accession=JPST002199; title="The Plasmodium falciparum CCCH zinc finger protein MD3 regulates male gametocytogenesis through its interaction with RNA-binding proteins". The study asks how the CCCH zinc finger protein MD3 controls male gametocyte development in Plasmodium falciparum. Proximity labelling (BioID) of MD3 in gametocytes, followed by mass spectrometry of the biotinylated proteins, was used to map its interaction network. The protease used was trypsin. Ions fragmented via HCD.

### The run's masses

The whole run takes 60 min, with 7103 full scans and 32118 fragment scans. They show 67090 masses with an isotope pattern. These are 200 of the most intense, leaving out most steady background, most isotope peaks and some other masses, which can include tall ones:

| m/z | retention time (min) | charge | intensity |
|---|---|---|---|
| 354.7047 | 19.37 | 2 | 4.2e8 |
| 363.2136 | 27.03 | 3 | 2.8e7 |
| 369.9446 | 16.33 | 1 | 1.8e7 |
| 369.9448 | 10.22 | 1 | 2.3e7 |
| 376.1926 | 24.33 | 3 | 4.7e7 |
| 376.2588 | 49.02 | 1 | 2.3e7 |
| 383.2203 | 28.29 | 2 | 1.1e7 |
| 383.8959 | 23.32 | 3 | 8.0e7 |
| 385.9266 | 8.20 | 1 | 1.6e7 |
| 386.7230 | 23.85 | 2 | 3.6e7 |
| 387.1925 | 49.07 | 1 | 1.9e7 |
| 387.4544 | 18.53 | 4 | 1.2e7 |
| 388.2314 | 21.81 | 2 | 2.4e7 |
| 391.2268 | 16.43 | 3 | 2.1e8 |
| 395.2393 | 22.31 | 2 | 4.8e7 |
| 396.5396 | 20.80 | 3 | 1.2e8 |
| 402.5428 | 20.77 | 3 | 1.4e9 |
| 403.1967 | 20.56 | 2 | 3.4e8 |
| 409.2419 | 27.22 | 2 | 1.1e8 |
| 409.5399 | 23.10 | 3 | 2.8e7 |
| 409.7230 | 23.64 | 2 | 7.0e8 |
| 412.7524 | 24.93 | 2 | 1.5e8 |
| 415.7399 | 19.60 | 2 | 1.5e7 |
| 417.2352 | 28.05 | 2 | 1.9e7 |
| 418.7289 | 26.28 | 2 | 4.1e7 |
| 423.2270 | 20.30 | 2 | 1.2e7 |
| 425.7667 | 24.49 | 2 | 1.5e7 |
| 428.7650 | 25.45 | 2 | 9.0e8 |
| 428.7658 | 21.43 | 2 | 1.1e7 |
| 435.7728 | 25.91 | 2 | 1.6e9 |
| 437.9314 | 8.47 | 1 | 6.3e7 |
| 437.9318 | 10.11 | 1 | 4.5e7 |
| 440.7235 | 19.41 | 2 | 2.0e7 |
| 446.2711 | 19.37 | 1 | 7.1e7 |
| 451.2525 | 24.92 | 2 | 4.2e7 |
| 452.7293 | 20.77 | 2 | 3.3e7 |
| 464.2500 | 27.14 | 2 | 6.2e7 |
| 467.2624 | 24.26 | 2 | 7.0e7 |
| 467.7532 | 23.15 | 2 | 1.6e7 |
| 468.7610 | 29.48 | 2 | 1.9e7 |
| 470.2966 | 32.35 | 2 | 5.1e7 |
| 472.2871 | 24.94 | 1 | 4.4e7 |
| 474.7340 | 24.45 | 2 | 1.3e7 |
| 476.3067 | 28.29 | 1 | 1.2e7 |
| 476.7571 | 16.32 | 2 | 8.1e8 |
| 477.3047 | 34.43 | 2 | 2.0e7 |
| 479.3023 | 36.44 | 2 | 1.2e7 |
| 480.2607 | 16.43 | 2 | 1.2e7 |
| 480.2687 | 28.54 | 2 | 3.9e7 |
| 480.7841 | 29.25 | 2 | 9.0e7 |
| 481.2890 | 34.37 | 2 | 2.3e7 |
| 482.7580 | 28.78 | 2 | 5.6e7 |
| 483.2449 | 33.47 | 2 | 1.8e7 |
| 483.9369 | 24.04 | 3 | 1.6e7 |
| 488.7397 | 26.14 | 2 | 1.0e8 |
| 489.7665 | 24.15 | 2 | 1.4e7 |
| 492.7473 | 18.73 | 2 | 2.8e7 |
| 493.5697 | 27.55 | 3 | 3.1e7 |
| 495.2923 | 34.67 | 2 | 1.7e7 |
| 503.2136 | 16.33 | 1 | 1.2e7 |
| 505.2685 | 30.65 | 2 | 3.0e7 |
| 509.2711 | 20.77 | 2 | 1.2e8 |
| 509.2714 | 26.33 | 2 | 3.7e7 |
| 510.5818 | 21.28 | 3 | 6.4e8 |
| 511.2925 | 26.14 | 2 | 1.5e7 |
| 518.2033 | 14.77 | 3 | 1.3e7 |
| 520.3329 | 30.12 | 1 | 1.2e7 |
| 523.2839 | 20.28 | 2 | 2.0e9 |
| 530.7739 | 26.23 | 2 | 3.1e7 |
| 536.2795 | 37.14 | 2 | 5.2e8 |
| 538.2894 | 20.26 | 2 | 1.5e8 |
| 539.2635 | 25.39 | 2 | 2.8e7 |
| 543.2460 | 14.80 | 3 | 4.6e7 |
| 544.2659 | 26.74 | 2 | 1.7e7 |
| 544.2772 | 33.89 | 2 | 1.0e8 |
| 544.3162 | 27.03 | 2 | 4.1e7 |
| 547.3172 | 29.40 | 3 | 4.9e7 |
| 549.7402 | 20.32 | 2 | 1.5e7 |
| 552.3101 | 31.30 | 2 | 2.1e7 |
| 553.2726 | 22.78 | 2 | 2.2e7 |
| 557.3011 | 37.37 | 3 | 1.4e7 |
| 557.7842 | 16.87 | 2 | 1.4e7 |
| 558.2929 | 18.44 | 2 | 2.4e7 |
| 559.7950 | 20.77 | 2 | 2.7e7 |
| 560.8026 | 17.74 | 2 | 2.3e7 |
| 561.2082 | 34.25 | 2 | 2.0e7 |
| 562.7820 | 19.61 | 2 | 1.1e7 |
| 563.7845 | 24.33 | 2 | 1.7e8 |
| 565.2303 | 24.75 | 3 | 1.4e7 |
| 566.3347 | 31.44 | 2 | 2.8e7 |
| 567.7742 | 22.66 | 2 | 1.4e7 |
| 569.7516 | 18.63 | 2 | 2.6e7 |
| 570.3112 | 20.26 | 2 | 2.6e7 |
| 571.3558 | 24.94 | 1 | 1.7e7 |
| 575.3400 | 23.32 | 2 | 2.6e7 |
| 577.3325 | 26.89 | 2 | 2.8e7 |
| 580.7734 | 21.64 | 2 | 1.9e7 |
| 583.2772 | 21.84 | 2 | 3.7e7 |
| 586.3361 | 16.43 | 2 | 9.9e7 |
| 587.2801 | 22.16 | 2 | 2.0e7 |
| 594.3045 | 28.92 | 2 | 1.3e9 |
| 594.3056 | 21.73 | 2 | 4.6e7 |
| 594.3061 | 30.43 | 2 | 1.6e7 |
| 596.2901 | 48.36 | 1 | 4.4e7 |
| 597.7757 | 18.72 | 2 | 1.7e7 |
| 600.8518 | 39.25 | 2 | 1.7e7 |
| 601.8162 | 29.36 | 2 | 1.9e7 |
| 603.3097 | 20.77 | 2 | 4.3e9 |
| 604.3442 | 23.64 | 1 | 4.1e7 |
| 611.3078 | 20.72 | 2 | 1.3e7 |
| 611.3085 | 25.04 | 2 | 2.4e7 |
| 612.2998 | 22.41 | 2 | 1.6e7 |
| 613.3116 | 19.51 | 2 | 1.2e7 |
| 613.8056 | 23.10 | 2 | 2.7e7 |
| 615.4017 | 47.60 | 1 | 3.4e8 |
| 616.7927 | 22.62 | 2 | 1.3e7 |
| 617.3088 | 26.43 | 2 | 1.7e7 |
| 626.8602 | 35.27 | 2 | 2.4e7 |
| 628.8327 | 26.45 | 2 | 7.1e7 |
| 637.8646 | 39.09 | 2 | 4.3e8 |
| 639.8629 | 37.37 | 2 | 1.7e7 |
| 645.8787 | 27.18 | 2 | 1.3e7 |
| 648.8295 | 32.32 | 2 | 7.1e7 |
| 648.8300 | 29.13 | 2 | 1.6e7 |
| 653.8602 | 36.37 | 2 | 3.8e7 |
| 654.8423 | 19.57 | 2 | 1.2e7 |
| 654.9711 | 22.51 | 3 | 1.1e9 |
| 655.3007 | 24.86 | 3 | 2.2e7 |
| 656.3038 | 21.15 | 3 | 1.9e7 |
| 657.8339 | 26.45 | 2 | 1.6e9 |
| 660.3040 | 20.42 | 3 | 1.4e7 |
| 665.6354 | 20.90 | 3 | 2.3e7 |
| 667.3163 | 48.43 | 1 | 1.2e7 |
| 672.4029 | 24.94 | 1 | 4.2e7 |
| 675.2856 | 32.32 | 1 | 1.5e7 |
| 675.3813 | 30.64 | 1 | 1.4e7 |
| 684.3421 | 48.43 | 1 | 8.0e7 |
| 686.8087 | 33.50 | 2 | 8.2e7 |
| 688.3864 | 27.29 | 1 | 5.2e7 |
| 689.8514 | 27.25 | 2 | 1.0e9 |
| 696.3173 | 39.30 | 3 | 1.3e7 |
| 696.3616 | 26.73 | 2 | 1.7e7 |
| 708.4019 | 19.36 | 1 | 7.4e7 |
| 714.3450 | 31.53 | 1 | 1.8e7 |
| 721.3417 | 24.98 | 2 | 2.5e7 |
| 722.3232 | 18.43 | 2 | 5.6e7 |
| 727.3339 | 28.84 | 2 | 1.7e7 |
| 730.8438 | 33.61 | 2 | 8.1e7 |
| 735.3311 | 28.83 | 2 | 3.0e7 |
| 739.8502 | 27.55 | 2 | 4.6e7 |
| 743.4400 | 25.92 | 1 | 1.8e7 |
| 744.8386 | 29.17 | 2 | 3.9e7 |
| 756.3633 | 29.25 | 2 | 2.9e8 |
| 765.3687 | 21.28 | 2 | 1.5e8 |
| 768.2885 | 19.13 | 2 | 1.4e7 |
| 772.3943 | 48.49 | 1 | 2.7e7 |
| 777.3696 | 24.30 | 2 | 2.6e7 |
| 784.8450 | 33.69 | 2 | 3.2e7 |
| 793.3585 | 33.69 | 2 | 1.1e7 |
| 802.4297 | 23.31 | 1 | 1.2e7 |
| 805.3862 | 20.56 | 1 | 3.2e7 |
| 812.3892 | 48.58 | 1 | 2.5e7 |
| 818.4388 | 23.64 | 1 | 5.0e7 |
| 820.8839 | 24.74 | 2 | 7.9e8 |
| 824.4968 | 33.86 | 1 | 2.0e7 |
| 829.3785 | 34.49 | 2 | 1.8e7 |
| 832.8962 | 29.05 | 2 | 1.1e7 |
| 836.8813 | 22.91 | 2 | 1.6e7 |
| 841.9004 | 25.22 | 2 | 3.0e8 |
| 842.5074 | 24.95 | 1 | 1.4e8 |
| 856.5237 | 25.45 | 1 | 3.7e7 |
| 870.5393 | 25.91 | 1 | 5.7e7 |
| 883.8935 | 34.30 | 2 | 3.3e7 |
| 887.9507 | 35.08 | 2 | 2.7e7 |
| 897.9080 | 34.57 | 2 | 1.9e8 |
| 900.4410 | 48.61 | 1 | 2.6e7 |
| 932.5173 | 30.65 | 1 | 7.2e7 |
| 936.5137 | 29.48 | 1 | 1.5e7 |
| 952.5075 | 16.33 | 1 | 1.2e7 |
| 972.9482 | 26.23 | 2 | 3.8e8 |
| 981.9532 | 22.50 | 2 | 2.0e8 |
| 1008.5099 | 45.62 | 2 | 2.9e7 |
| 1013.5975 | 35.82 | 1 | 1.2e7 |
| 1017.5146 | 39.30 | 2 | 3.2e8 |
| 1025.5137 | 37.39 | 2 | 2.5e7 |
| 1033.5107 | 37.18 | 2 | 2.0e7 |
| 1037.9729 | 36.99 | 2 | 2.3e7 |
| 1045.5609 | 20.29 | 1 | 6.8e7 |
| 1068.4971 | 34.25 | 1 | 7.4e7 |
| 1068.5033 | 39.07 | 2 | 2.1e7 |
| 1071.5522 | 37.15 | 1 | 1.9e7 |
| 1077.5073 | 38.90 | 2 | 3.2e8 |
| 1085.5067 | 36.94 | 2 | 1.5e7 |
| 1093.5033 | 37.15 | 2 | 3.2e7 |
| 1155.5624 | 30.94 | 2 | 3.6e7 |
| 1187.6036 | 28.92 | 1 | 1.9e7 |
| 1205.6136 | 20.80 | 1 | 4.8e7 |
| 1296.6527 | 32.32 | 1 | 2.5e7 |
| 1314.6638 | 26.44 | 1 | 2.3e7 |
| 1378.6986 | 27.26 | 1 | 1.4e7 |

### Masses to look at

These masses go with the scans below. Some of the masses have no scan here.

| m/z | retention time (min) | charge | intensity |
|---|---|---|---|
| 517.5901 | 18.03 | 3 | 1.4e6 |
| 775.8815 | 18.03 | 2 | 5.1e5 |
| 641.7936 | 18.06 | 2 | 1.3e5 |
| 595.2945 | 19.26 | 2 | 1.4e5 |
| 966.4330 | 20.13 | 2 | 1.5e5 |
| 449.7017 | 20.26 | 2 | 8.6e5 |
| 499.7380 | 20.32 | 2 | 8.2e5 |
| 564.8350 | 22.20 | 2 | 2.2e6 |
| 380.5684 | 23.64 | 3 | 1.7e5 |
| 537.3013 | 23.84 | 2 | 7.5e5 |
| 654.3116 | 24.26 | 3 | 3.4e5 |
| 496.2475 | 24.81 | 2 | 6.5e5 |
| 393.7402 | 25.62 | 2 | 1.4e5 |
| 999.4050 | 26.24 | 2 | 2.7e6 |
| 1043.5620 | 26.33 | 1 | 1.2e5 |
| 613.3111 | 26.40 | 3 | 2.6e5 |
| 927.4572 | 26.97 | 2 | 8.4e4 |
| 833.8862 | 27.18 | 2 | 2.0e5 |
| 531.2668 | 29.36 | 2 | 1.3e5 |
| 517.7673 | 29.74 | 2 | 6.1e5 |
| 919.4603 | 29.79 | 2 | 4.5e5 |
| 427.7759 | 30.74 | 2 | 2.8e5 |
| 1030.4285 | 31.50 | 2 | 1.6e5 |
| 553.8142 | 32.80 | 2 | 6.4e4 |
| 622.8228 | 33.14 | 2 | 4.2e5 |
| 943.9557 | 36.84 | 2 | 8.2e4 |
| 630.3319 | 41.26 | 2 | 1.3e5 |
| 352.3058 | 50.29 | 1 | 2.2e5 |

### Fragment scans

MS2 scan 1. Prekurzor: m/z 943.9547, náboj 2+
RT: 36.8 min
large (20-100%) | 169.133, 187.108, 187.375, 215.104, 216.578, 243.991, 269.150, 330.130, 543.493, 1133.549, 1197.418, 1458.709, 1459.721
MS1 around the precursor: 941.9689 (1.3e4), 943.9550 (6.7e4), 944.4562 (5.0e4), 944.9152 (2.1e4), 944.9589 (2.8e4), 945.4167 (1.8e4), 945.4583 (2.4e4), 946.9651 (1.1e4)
Sequence: DVDVPVEPEINFEAADK
Posterior probability: 90%
Matched peaks: 1133.55: y10; 1458.71: y13; 215.10: b2; 330.13: b3; 187.11: a2; 1459.72: y13 iso1

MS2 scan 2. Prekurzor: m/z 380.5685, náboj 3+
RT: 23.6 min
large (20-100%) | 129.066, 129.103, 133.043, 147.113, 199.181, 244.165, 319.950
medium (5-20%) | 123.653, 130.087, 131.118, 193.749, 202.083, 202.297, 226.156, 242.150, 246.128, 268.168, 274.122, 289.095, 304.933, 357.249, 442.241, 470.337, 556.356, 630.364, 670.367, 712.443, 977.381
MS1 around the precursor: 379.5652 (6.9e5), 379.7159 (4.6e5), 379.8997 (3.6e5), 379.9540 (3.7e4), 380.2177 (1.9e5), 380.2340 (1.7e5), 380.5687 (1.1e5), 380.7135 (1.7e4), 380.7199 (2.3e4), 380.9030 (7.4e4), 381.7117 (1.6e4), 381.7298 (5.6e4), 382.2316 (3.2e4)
Sequence: not identified

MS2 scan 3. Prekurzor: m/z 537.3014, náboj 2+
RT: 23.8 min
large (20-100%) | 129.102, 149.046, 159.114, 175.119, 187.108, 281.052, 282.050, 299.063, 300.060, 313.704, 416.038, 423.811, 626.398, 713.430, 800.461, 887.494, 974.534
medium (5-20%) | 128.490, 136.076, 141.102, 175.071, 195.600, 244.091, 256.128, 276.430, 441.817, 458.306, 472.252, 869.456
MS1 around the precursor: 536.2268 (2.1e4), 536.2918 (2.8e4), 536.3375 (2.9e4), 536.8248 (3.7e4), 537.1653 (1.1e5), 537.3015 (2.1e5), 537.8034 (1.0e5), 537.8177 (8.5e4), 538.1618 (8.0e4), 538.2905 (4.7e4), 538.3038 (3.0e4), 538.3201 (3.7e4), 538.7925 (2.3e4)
Sequence: VSSSSPALGIR
Posterior probability: 99%
Matched peaks: 175.12: y1; 458.31: y4; 626.40: y6; 313.70: y6++; 713.43: y7; 800.46: y8; 887.49: y9; 974.53: y10; 187.11: b2; 256.13: b3-H2O; 159.11: a2; 175.07: int SS

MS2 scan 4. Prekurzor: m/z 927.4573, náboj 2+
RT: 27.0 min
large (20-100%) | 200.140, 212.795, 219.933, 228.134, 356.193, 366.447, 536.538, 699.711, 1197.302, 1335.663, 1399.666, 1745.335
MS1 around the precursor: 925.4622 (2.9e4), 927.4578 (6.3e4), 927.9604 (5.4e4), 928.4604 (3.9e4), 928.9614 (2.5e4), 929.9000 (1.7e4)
Sequence: NIQVPTTSYTM[Oxidation]NNNIK
Posterior probability: 60%
Also possible: anything else [40%]
Matched peaks: 1399.67: y12; 228.13: b2; 356.19: b3; 1335.66: y12-CH4SO; 200.14: a2

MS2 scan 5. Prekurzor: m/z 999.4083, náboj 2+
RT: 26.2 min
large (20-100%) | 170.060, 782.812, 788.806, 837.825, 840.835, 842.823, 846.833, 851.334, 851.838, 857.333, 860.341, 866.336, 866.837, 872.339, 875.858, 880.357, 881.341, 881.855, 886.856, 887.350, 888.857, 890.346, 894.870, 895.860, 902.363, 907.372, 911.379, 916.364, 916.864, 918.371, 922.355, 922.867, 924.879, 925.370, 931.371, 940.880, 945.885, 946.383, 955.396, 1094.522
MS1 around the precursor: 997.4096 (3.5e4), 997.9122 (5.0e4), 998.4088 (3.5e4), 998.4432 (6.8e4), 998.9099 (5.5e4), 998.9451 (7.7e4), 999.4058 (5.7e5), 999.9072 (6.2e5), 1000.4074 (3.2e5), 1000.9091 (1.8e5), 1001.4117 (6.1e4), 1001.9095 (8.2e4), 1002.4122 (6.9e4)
Sequence: not identified

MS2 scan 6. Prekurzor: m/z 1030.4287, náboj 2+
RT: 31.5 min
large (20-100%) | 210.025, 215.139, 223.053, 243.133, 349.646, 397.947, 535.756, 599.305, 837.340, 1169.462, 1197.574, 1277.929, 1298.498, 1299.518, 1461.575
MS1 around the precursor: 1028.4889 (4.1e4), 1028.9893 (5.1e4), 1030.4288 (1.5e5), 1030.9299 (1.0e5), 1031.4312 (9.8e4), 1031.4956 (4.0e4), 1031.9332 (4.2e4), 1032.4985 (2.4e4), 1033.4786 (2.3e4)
Sequence: EILNEYESNMGNMDNMR
Posterior probability: 90%
Matched peaks: 837.34: y7; 1169.46: y10; 1298.50: y11; 1461.58: y12; 243.13: b2; 599.31: b5; 215.14: a2

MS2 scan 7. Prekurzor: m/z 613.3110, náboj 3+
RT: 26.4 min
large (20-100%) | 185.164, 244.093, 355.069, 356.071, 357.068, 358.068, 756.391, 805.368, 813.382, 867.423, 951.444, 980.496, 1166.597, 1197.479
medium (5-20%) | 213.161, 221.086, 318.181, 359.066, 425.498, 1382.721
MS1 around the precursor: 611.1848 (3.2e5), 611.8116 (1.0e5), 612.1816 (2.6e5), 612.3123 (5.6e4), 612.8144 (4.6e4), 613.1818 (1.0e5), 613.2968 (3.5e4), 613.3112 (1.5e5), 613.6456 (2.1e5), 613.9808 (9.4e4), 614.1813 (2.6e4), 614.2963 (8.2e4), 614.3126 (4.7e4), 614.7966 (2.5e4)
Sequence: LVNESESVIKEYENGK
Posterior probability: 90%
Matched peaks: 318.18: y3; 867.42: y7; 980.50: y8; 1166.60: y10; 813.38: y14++; 213.16: b2; 185.16: a2

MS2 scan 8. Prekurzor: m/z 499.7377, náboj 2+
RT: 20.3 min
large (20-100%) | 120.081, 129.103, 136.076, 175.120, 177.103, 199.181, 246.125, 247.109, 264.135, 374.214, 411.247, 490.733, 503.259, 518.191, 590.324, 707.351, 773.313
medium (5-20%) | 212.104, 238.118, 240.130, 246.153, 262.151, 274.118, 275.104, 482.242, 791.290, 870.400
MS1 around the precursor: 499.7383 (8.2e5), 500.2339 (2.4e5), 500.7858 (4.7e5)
Sequence: QYGFEQAR
Posterior probability: 99%
Matched peaks: 175.12: y1; 246.15: y2; 374.21: y3; 503.26: y4; 707.35: y6; 870.40: y7; 274.12: b2-H2O; 275.10: b2-NH3; 264.14: a2; 490.73: p-H2O++; 120.08: F immonium; 136.08: Y immonium

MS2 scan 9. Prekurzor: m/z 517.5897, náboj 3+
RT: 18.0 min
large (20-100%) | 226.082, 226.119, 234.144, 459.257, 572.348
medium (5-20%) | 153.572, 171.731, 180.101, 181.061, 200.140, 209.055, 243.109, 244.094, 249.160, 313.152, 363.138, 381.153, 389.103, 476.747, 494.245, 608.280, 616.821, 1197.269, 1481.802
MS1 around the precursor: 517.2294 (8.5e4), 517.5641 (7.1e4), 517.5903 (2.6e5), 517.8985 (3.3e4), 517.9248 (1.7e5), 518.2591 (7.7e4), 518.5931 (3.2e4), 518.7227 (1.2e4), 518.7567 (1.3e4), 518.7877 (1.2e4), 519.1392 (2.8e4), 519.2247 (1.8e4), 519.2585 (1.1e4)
Sequence: ENQNIENHIPQSK
Posterior probability: 90%
Matched peaks: 234.14: y2; 459.26: y4; 572.35: y5; 476.75: y8++; 244.09: b2; 226.08: b2-H2O; 226.12: int PQ; 243.11: int NQ; 313.15: int PQS; 381.15: int ENH

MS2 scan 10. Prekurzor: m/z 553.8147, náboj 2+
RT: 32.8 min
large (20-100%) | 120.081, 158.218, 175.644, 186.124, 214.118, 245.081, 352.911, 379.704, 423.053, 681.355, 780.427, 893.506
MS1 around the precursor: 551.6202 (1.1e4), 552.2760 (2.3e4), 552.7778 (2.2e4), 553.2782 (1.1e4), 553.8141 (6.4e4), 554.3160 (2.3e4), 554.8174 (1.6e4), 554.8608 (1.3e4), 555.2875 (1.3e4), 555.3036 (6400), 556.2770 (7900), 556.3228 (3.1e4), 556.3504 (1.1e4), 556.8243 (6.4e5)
Sequence: NVLVTLYER
Posterior probability: 90%
Matched peaks: 681.36: y5; 780.43: y6; 893.51: y7; 214.12: b2; 186.12: a2

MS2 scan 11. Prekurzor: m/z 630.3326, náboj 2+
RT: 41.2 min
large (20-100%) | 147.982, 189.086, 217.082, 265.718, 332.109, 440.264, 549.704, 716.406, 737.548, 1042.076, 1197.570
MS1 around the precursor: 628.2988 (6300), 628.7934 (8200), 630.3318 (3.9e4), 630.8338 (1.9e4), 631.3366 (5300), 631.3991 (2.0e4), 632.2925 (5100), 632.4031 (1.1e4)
Sequence: SEDVLPLDMLK
Posterior probability: 90%
Matched peaks: 716.41: y6; 217.08: b2; 332.11: b3; 189.09: a2

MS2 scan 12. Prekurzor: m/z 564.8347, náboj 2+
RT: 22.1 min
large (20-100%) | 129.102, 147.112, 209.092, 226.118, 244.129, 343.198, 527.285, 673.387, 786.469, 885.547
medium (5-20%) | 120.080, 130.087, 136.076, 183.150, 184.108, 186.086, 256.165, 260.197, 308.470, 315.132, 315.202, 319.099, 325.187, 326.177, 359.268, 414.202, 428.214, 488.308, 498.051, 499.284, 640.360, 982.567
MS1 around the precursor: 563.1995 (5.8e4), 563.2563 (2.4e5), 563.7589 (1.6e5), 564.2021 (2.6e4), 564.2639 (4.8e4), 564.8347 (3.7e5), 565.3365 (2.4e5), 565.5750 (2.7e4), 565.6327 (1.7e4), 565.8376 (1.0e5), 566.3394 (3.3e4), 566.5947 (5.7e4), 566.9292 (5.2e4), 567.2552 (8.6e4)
Sequence: DKVIGQEVIK
Posterior probability: 99%
Matched peaks: 147.11: y1; 260.20: y2; 359.27: y3; 488.31: y4; 673.39: y6; 786.47: y7; 885.55: y8; 244.13: b2; 343.20: b3; 982.57: b9; 129.10: y1-H2O; 130.09: y1-NH3; 226.12: b2-H2O; 325.19: b3-H2O; 326.18: b3-NH3; 315.20: a3; 186.09: int GQ; 315.13: int GQE; 414.20: int GQEV; 428.21: int IGQE

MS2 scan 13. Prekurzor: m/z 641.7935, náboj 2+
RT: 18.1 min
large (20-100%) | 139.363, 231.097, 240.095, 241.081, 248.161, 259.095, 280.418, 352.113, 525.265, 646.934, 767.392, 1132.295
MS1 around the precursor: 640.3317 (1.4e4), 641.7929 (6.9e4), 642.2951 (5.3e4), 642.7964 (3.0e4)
Sequence: EEEQEIYNTK
Posterior probability: 90%
Matched peaks: 248.16: y2; 525.27: y4; 767.39: y6; 259.10: b2; 241.08: b2-H2O; 231.10: a2

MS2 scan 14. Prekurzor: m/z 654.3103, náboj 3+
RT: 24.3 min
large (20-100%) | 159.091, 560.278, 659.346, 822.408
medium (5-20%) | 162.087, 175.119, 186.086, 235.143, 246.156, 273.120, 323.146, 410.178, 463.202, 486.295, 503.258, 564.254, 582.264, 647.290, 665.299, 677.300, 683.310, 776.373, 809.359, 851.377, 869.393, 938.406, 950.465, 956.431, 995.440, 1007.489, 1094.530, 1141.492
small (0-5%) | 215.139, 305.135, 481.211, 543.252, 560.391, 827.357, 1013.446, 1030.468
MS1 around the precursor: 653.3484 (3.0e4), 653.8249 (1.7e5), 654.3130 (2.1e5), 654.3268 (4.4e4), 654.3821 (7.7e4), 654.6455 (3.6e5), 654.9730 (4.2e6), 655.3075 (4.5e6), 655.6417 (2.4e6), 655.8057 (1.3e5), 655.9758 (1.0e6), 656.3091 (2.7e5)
Sequence: no peptide assigned

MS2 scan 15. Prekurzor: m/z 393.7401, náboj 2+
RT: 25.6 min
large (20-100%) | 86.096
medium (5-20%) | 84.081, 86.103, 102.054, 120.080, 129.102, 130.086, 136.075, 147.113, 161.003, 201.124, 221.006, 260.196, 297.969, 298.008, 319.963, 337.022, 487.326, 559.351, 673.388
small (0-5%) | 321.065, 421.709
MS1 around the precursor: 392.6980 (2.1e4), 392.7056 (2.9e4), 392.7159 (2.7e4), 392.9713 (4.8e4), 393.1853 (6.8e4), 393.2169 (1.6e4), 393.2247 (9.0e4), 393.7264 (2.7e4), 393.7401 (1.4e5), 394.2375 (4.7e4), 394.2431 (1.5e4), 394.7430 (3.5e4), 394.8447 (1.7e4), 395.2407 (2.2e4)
Sequence: no peptide assigned

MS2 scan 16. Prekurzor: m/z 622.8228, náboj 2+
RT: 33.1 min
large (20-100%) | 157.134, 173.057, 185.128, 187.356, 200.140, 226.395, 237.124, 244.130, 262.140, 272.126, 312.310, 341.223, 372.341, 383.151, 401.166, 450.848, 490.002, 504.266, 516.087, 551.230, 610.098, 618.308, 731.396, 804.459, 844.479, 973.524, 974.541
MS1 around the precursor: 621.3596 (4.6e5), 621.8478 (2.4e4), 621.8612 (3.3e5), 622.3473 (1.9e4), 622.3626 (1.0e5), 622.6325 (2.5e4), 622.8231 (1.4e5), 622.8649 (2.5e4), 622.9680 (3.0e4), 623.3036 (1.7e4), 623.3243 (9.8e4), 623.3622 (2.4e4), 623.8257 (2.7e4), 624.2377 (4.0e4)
Sequence: DGVEIINLEDK
Posterior probability: 99%
Matched peaks: 262.14: y2; 504.27: y4; 618.31: y5; 731.40: y6; 844.48: y7; 973.52: y8; 173.06: b2; 272.13: b3; 401.17: b4; 383.15: b4-H2O; 244.13: a3

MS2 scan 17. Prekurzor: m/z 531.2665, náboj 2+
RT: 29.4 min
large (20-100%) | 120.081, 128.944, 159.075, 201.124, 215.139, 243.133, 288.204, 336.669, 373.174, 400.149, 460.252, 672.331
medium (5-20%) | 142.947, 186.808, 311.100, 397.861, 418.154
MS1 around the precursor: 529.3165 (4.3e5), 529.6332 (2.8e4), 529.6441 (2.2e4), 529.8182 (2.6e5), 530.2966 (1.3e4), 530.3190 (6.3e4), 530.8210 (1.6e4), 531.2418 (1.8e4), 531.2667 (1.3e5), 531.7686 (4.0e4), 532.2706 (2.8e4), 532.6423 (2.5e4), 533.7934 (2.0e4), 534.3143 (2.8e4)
Sequence: EIFPDGDIR
Posterior probability: 98%
Matched peaks: 288.20: y2; 460.25: y4; 672.33: y6; 336.67: y6++; 243.13: b2; 215.14: a2; 120.08: F immonium

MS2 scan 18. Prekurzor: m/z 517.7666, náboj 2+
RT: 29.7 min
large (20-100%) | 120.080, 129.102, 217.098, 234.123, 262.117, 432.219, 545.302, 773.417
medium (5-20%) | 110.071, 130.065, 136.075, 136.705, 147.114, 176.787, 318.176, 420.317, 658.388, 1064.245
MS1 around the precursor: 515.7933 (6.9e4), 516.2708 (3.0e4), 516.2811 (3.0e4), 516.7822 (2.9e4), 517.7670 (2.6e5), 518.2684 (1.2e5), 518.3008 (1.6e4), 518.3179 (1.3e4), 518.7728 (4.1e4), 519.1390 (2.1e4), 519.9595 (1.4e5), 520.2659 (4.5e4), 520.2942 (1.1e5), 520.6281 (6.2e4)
Sequence: NFDILNGNK
Posterior probability: 99%
Matched peaks: 147.11: y1; 318.18: y3; 432.22: y4; 545.30: y5; 658.39: y6; 773.42: y7; 262.12: b2; 129.10: y1-H2O; 234.12: a2; 120.08: F immonium

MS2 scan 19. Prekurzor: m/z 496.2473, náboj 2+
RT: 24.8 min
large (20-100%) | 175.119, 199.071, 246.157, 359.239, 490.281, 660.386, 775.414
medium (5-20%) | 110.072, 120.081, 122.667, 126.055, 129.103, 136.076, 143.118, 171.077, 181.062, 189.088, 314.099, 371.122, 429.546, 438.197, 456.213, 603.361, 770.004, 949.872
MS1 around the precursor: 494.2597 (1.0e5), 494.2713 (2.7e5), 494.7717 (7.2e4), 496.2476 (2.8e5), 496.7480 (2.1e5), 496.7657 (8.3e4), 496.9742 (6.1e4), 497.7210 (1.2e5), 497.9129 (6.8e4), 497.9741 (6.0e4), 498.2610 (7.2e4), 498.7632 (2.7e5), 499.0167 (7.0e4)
Sequence: ESDGIMIAR
Posterior probability: 99%
Matched peaks: 175.12: y1; 246.16: y2; 359.24: y3; 490.28: y4; 603.36: y5; 660.39: y6; 775.41: y7; 199.07: b2-H2O; 314.10: b3-H2O; 371.12: b4-H2O; 189.09: a2

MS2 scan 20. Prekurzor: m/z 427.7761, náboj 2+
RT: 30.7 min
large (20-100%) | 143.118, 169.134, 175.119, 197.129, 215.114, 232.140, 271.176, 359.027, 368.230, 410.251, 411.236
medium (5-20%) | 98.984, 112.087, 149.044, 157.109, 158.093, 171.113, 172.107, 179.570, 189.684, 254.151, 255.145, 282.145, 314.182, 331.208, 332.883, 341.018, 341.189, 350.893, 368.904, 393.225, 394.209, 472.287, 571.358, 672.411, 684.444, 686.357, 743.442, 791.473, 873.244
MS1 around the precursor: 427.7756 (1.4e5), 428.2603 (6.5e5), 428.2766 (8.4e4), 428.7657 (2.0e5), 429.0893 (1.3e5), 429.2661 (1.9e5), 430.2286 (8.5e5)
Sequence: not identified

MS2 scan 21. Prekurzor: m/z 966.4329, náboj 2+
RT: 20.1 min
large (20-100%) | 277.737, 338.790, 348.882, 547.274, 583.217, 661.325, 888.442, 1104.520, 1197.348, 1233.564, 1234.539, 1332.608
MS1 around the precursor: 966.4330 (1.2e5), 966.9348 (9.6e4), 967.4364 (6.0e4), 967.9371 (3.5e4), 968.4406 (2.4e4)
Sequence: ENNNQVETDNLNGDVEK
Posterior probability: 90%
Matched peaks: 547.27: y5; 661.33: y6; 888.44: y8; 1104.52: y10; 1233.56: y11; 583.22: b5-NH3

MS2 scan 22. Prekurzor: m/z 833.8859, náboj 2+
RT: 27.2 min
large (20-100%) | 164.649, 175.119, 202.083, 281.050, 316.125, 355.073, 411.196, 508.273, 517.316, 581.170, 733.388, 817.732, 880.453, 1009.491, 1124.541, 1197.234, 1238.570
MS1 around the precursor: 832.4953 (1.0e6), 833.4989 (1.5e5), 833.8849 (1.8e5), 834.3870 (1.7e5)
Sequence: NSNINDEFSETQLR
Posterior probability: 99%
Matched peaks: 175.12: y1; 517.32: y4; 733.39: y6; 880.45: y7; 1009.49: y8; 1124.54: y9; 1238.57: y10; 202.08: b2; 316.13: b3; 411.20: b4-H2O

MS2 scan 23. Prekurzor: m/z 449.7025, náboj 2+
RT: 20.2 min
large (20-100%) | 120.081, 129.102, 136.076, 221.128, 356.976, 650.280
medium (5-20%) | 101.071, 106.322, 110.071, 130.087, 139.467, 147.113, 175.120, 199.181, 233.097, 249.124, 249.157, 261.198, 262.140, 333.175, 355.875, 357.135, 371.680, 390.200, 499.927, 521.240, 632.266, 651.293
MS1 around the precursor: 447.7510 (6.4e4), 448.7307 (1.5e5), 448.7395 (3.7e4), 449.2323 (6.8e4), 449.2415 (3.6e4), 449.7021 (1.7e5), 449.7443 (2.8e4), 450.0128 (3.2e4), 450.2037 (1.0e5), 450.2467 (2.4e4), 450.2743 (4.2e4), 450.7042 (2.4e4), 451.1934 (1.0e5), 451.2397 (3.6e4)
Sequence: TFEMGADK
Posterior probability: 99%
Matched peaks: 147.11: y1; 262.14: y2; 333.18: y3; 390.20: y4; 521.24: y5; 650.28: y6; 249.12: b2; 129.10: y1-H2O; 130.09: y1-NH3; 632.27: y6-H2O; 221.13: a2; 120.08: F immonium

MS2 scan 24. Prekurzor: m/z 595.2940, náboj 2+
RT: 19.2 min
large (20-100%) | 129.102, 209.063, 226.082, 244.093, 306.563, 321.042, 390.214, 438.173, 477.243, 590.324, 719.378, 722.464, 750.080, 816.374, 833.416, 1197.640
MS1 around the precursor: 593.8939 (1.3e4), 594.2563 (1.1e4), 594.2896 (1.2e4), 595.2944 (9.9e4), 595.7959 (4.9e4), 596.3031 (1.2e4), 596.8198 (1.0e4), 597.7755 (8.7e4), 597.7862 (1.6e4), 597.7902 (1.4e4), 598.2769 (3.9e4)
Sequence: ENINEISTNR
Posterior probability: 99%
Matched peaks: 390.21: y3; 477.24: y4; 590.32: y5; 719.38: y6; 833.42: y7; 244.09: b2; 816.37: y7-NH3; 226.08: b2-H2O

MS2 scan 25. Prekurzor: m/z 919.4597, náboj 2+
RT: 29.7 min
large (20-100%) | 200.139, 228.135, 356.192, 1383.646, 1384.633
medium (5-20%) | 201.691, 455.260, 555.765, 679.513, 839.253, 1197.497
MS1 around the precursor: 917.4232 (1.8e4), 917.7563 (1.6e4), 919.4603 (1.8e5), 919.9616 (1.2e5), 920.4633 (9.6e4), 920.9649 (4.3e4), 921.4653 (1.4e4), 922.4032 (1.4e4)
Sequence: NIQVPTTSYTMNNNIK
Posterior probability: 60%
Also possible: anything else [40%]
Matched peaks: 1383.65: y12; 228.14: b2; 356.19: b3; 455.26: b4; 200.14: a2

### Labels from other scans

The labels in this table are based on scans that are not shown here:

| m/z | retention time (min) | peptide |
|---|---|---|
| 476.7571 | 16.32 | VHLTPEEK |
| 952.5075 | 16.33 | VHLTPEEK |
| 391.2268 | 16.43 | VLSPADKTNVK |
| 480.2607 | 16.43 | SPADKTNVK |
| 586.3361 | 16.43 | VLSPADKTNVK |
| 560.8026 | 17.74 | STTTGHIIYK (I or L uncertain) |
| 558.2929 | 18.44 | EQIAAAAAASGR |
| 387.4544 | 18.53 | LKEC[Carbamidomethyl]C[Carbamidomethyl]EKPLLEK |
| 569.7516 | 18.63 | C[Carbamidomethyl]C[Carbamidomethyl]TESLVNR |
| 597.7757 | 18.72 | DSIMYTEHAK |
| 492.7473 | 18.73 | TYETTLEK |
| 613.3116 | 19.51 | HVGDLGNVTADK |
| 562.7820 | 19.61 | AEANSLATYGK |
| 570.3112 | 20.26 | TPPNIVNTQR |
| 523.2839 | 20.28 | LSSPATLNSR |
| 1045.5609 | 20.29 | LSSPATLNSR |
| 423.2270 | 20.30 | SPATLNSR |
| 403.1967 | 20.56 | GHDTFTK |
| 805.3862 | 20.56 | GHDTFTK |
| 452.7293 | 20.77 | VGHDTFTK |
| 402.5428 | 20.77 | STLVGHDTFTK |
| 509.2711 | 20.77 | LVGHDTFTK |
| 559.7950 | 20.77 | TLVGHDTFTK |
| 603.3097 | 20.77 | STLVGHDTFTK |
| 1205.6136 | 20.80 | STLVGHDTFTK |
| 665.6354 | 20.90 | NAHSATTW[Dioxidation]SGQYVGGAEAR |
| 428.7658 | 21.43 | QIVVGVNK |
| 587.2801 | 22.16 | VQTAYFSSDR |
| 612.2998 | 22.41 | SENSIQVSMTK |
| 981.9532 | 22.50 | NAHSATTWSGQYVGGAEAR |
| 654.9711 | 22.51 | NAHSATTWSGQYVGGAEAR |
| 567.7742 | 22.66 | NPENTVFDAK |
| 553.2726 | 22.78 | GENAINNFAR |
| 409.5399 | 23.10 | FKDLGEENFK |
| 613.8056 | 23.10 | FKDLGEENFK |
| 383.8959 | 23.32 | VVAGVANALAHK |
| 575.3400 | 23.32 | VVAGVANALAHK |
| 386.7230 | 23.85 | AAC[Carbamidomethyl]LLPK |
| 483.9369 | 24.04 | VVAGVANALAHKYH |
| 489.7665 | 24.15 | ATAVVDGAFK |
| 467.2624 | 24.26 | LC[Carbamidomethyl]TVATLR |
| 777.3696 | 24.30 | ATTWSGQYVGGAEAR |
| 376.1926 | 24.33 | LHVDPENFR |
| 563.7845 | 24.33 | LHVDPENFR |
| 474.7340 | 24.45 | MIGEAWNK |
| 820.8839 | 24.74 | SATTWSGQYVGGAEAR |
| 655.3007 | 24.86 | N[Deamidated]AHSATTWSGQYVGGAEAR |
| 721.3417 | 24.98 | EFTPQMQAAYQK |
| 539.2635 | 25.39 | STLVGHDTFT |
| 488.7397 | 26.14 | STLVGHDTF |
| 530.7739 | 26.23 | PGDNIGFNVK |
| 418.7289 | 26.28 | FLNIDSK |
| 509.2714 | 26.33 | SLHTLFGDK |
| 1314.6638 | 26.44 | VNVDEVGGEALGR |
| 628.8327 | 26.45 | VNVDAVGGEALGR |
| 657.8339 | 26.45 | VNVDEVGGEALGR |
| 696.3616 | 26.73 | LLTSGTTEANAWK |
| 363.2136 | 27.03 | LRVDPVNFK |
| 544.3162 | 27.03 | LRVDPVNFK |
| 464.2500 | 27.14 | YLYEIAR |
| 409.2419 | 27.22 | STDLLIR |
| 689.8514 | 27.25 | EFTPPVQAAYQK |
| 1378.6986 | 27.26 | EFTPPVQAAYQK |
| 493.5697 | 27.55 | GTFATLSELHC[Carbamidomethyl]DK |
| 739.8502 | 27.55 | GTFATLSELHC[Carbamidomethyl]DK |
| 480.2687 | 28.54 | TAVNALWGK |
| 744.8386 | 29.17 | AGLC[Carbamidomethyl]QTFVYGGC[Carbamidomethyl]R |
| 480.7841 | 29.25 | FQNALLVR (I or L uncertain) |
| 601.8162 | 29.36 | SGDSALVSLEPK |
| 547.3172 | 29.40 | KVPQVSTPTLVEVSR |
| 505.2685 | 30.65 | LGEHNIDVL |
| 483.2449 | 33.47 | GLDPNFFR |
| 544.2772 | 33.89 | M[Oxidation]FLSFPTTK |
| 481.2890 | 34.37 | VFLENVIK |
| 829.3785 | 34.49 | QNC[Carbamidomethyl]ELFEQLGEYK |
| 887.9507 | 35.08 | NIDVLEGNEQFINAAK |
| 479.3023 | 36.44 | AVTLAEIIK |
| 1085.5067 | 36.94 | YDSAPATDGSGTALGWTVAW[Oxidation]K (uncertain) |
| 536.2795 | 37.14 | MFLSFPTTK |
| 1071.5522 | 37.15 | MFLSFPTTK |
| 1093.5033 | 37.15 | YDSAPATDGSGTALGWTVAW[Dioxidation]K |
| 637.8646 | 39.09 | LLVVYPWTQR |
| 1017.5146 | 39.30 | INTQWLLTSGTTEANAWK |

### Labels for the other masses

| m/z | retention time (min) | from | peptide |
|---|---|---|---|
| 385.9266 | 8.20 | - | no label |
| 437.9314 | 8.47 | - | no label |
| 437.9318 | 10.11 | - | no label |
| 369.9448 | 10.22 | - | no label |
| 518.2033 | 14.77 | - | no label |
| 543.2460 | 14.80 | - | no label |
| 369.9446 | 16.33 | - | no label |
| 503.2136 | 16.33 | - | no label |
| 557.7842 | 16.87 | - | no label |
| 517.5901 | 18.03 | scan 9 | ENQNIENHIPQSK |
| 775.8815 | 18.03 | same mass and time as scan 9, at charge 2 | ENQNIENHIPQSK |
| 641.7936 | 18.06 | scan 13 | EEEQEIYNTK |
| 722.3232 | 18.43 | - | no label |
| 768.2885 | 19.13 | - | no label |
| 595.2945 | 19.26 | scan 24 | ENINEISTNR |
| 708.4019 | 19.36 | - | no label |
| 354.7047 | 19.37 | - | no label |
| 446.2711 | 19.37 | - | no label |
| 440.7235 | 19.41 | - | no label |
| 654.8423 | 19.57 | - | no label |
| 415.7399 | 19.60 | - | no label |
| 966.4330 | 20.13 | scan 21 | ENNNQVETDNLNGDVEK |
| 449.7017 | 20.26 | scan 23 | TFEMGADK |
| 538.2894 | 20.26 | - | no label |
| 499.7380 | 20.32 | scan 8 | QYGFEQAR |
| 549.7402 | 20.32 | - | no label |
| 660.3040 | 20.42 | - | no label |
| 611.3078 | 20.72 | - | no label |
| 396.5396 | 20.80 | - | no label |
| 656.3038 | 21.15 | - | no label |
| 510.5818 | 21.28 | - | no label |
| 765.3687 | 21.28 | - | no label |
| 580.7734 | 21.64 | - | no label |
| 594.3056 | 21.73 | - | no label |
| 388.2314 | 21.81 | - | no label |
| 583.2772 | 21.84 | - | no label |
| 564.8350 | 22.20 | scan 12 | DKVIGQEVIK |
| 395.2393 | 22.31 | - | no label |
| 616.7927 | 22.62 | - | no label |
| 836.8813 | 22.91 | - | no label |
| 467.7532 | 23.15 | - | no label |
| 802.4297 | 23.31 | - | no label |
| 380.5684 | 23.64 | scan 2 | no label |
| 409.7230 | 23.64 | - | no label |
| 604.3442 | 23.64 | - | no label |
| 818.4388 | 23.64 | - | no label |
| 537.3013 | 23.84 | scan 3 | VSSSSPALGIR |
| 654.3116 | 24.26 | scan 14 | no label |
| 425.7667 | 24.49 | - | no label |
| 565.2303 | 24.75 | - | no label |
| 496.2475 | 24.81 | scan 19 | ESDGIMIAR |
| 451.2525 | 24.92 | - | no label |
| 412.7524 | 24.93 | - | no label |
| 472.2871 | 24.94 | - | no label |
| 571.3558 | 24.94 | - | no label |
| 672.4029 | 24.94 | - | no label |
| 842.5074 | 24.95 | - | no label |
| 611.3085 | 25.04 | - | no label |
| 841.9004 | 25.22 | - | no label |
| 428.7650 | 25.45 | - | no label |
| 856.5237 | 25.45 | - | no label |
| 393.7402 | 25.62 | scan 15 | no label |
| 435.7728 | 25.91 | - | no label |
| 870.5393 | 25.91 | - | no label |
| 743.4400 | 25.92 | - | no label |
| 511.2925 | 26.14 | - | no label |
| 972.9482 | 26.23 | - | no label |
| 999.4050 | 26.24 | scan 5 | no label |
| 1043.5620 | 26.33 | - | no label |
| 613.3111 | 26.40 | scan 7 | LVNESESVIKEYENGK |
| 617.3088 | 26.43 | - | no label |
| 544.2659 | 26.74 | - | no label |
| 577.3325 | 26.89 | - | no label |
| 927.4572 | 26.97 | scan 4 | NIQVPTTSYTM[Oxidation]NNNIK (uncertain) |
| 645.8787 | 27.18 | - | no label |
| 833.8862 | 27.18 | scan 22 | NSNINDEFSETQLR |
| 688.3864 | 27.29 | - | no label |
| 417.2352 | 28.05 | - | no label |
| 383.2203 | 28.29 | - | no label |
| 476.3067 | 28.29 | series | likely a PEG-type polymer or detergent, in a series with steps of C2H4O |
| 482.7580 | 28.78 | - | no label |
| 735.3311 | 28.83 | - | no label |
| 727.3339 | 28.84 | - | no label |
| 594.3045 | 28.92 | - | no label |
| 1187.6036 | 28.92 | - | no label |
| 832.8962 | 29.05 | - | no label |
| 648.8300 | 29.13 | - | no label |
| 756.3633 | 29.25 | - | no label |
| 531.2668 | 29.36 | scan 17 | EIFPDGDIR |
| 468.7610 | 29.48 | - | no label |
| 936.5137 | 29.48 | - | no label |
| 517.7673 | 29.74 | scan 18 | NFDILNGNK |
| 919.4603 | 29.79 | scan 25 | NIQVPTTSYTMNNNIK (uncertain) |
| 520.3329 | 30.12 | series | likely a PEG-type polymer or detergent, in a series with steps of C2H4O |
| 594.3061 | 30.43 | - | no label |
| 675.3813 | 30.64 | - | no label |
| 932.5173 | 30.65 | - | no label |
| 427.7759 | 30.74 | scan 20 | no label |
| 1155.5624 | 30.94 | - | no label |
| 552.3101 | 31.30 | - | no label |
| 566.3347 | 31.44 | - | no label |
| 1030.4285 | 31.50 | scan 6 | EILNEYESNMGNMDNMR |
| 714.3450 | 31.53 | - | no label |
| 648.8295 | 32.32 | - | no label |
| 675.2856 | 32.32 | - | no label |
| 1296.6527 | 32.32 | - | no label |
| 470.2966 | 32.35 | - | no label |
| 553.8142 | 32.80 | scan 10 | NVLVTLYER |
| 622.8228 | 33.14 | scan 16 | DGVEIINLEDK |
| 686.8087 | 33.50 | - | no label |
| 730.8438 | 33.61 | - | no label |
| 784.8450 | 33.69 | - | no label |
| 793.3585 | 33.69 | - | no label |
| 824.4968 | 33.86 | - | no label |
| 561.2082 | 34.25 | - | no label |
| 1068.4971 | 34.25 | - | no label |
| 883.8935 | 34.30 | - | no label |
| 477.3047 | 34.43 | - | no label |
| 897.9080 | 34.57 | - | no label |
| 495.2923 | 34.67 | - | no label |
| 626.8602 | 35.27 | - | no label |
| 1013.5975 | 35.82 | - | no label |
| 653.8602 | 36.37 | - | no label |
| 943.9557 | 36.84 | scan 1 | DVDVPVEPEINFEAADK |
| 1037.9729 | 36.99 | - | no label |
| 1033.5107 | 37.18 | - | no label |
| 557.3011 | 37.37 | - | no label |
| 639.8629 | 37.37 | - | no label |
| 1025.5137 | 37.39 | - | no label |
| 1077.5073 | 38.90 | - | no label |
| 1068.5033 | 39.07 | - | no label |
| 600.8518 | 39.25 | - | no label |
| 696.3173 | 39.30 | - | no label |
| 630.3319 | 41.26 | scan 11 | SEDVLPLDMLK |
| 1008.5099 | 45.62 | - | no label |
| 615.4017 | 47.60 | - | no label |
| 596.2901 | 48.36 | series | likely a PEG-type polymer or detergent, in a series with steps of C2H4O |
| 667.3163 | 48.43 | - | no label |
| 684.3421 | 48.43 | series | likely a PEG-type polymer or detergent, in a series with steps of C2H4O |
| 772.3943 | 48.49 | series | likely a PEG-type polymer or detergent, in a series with steps of C2H4O |
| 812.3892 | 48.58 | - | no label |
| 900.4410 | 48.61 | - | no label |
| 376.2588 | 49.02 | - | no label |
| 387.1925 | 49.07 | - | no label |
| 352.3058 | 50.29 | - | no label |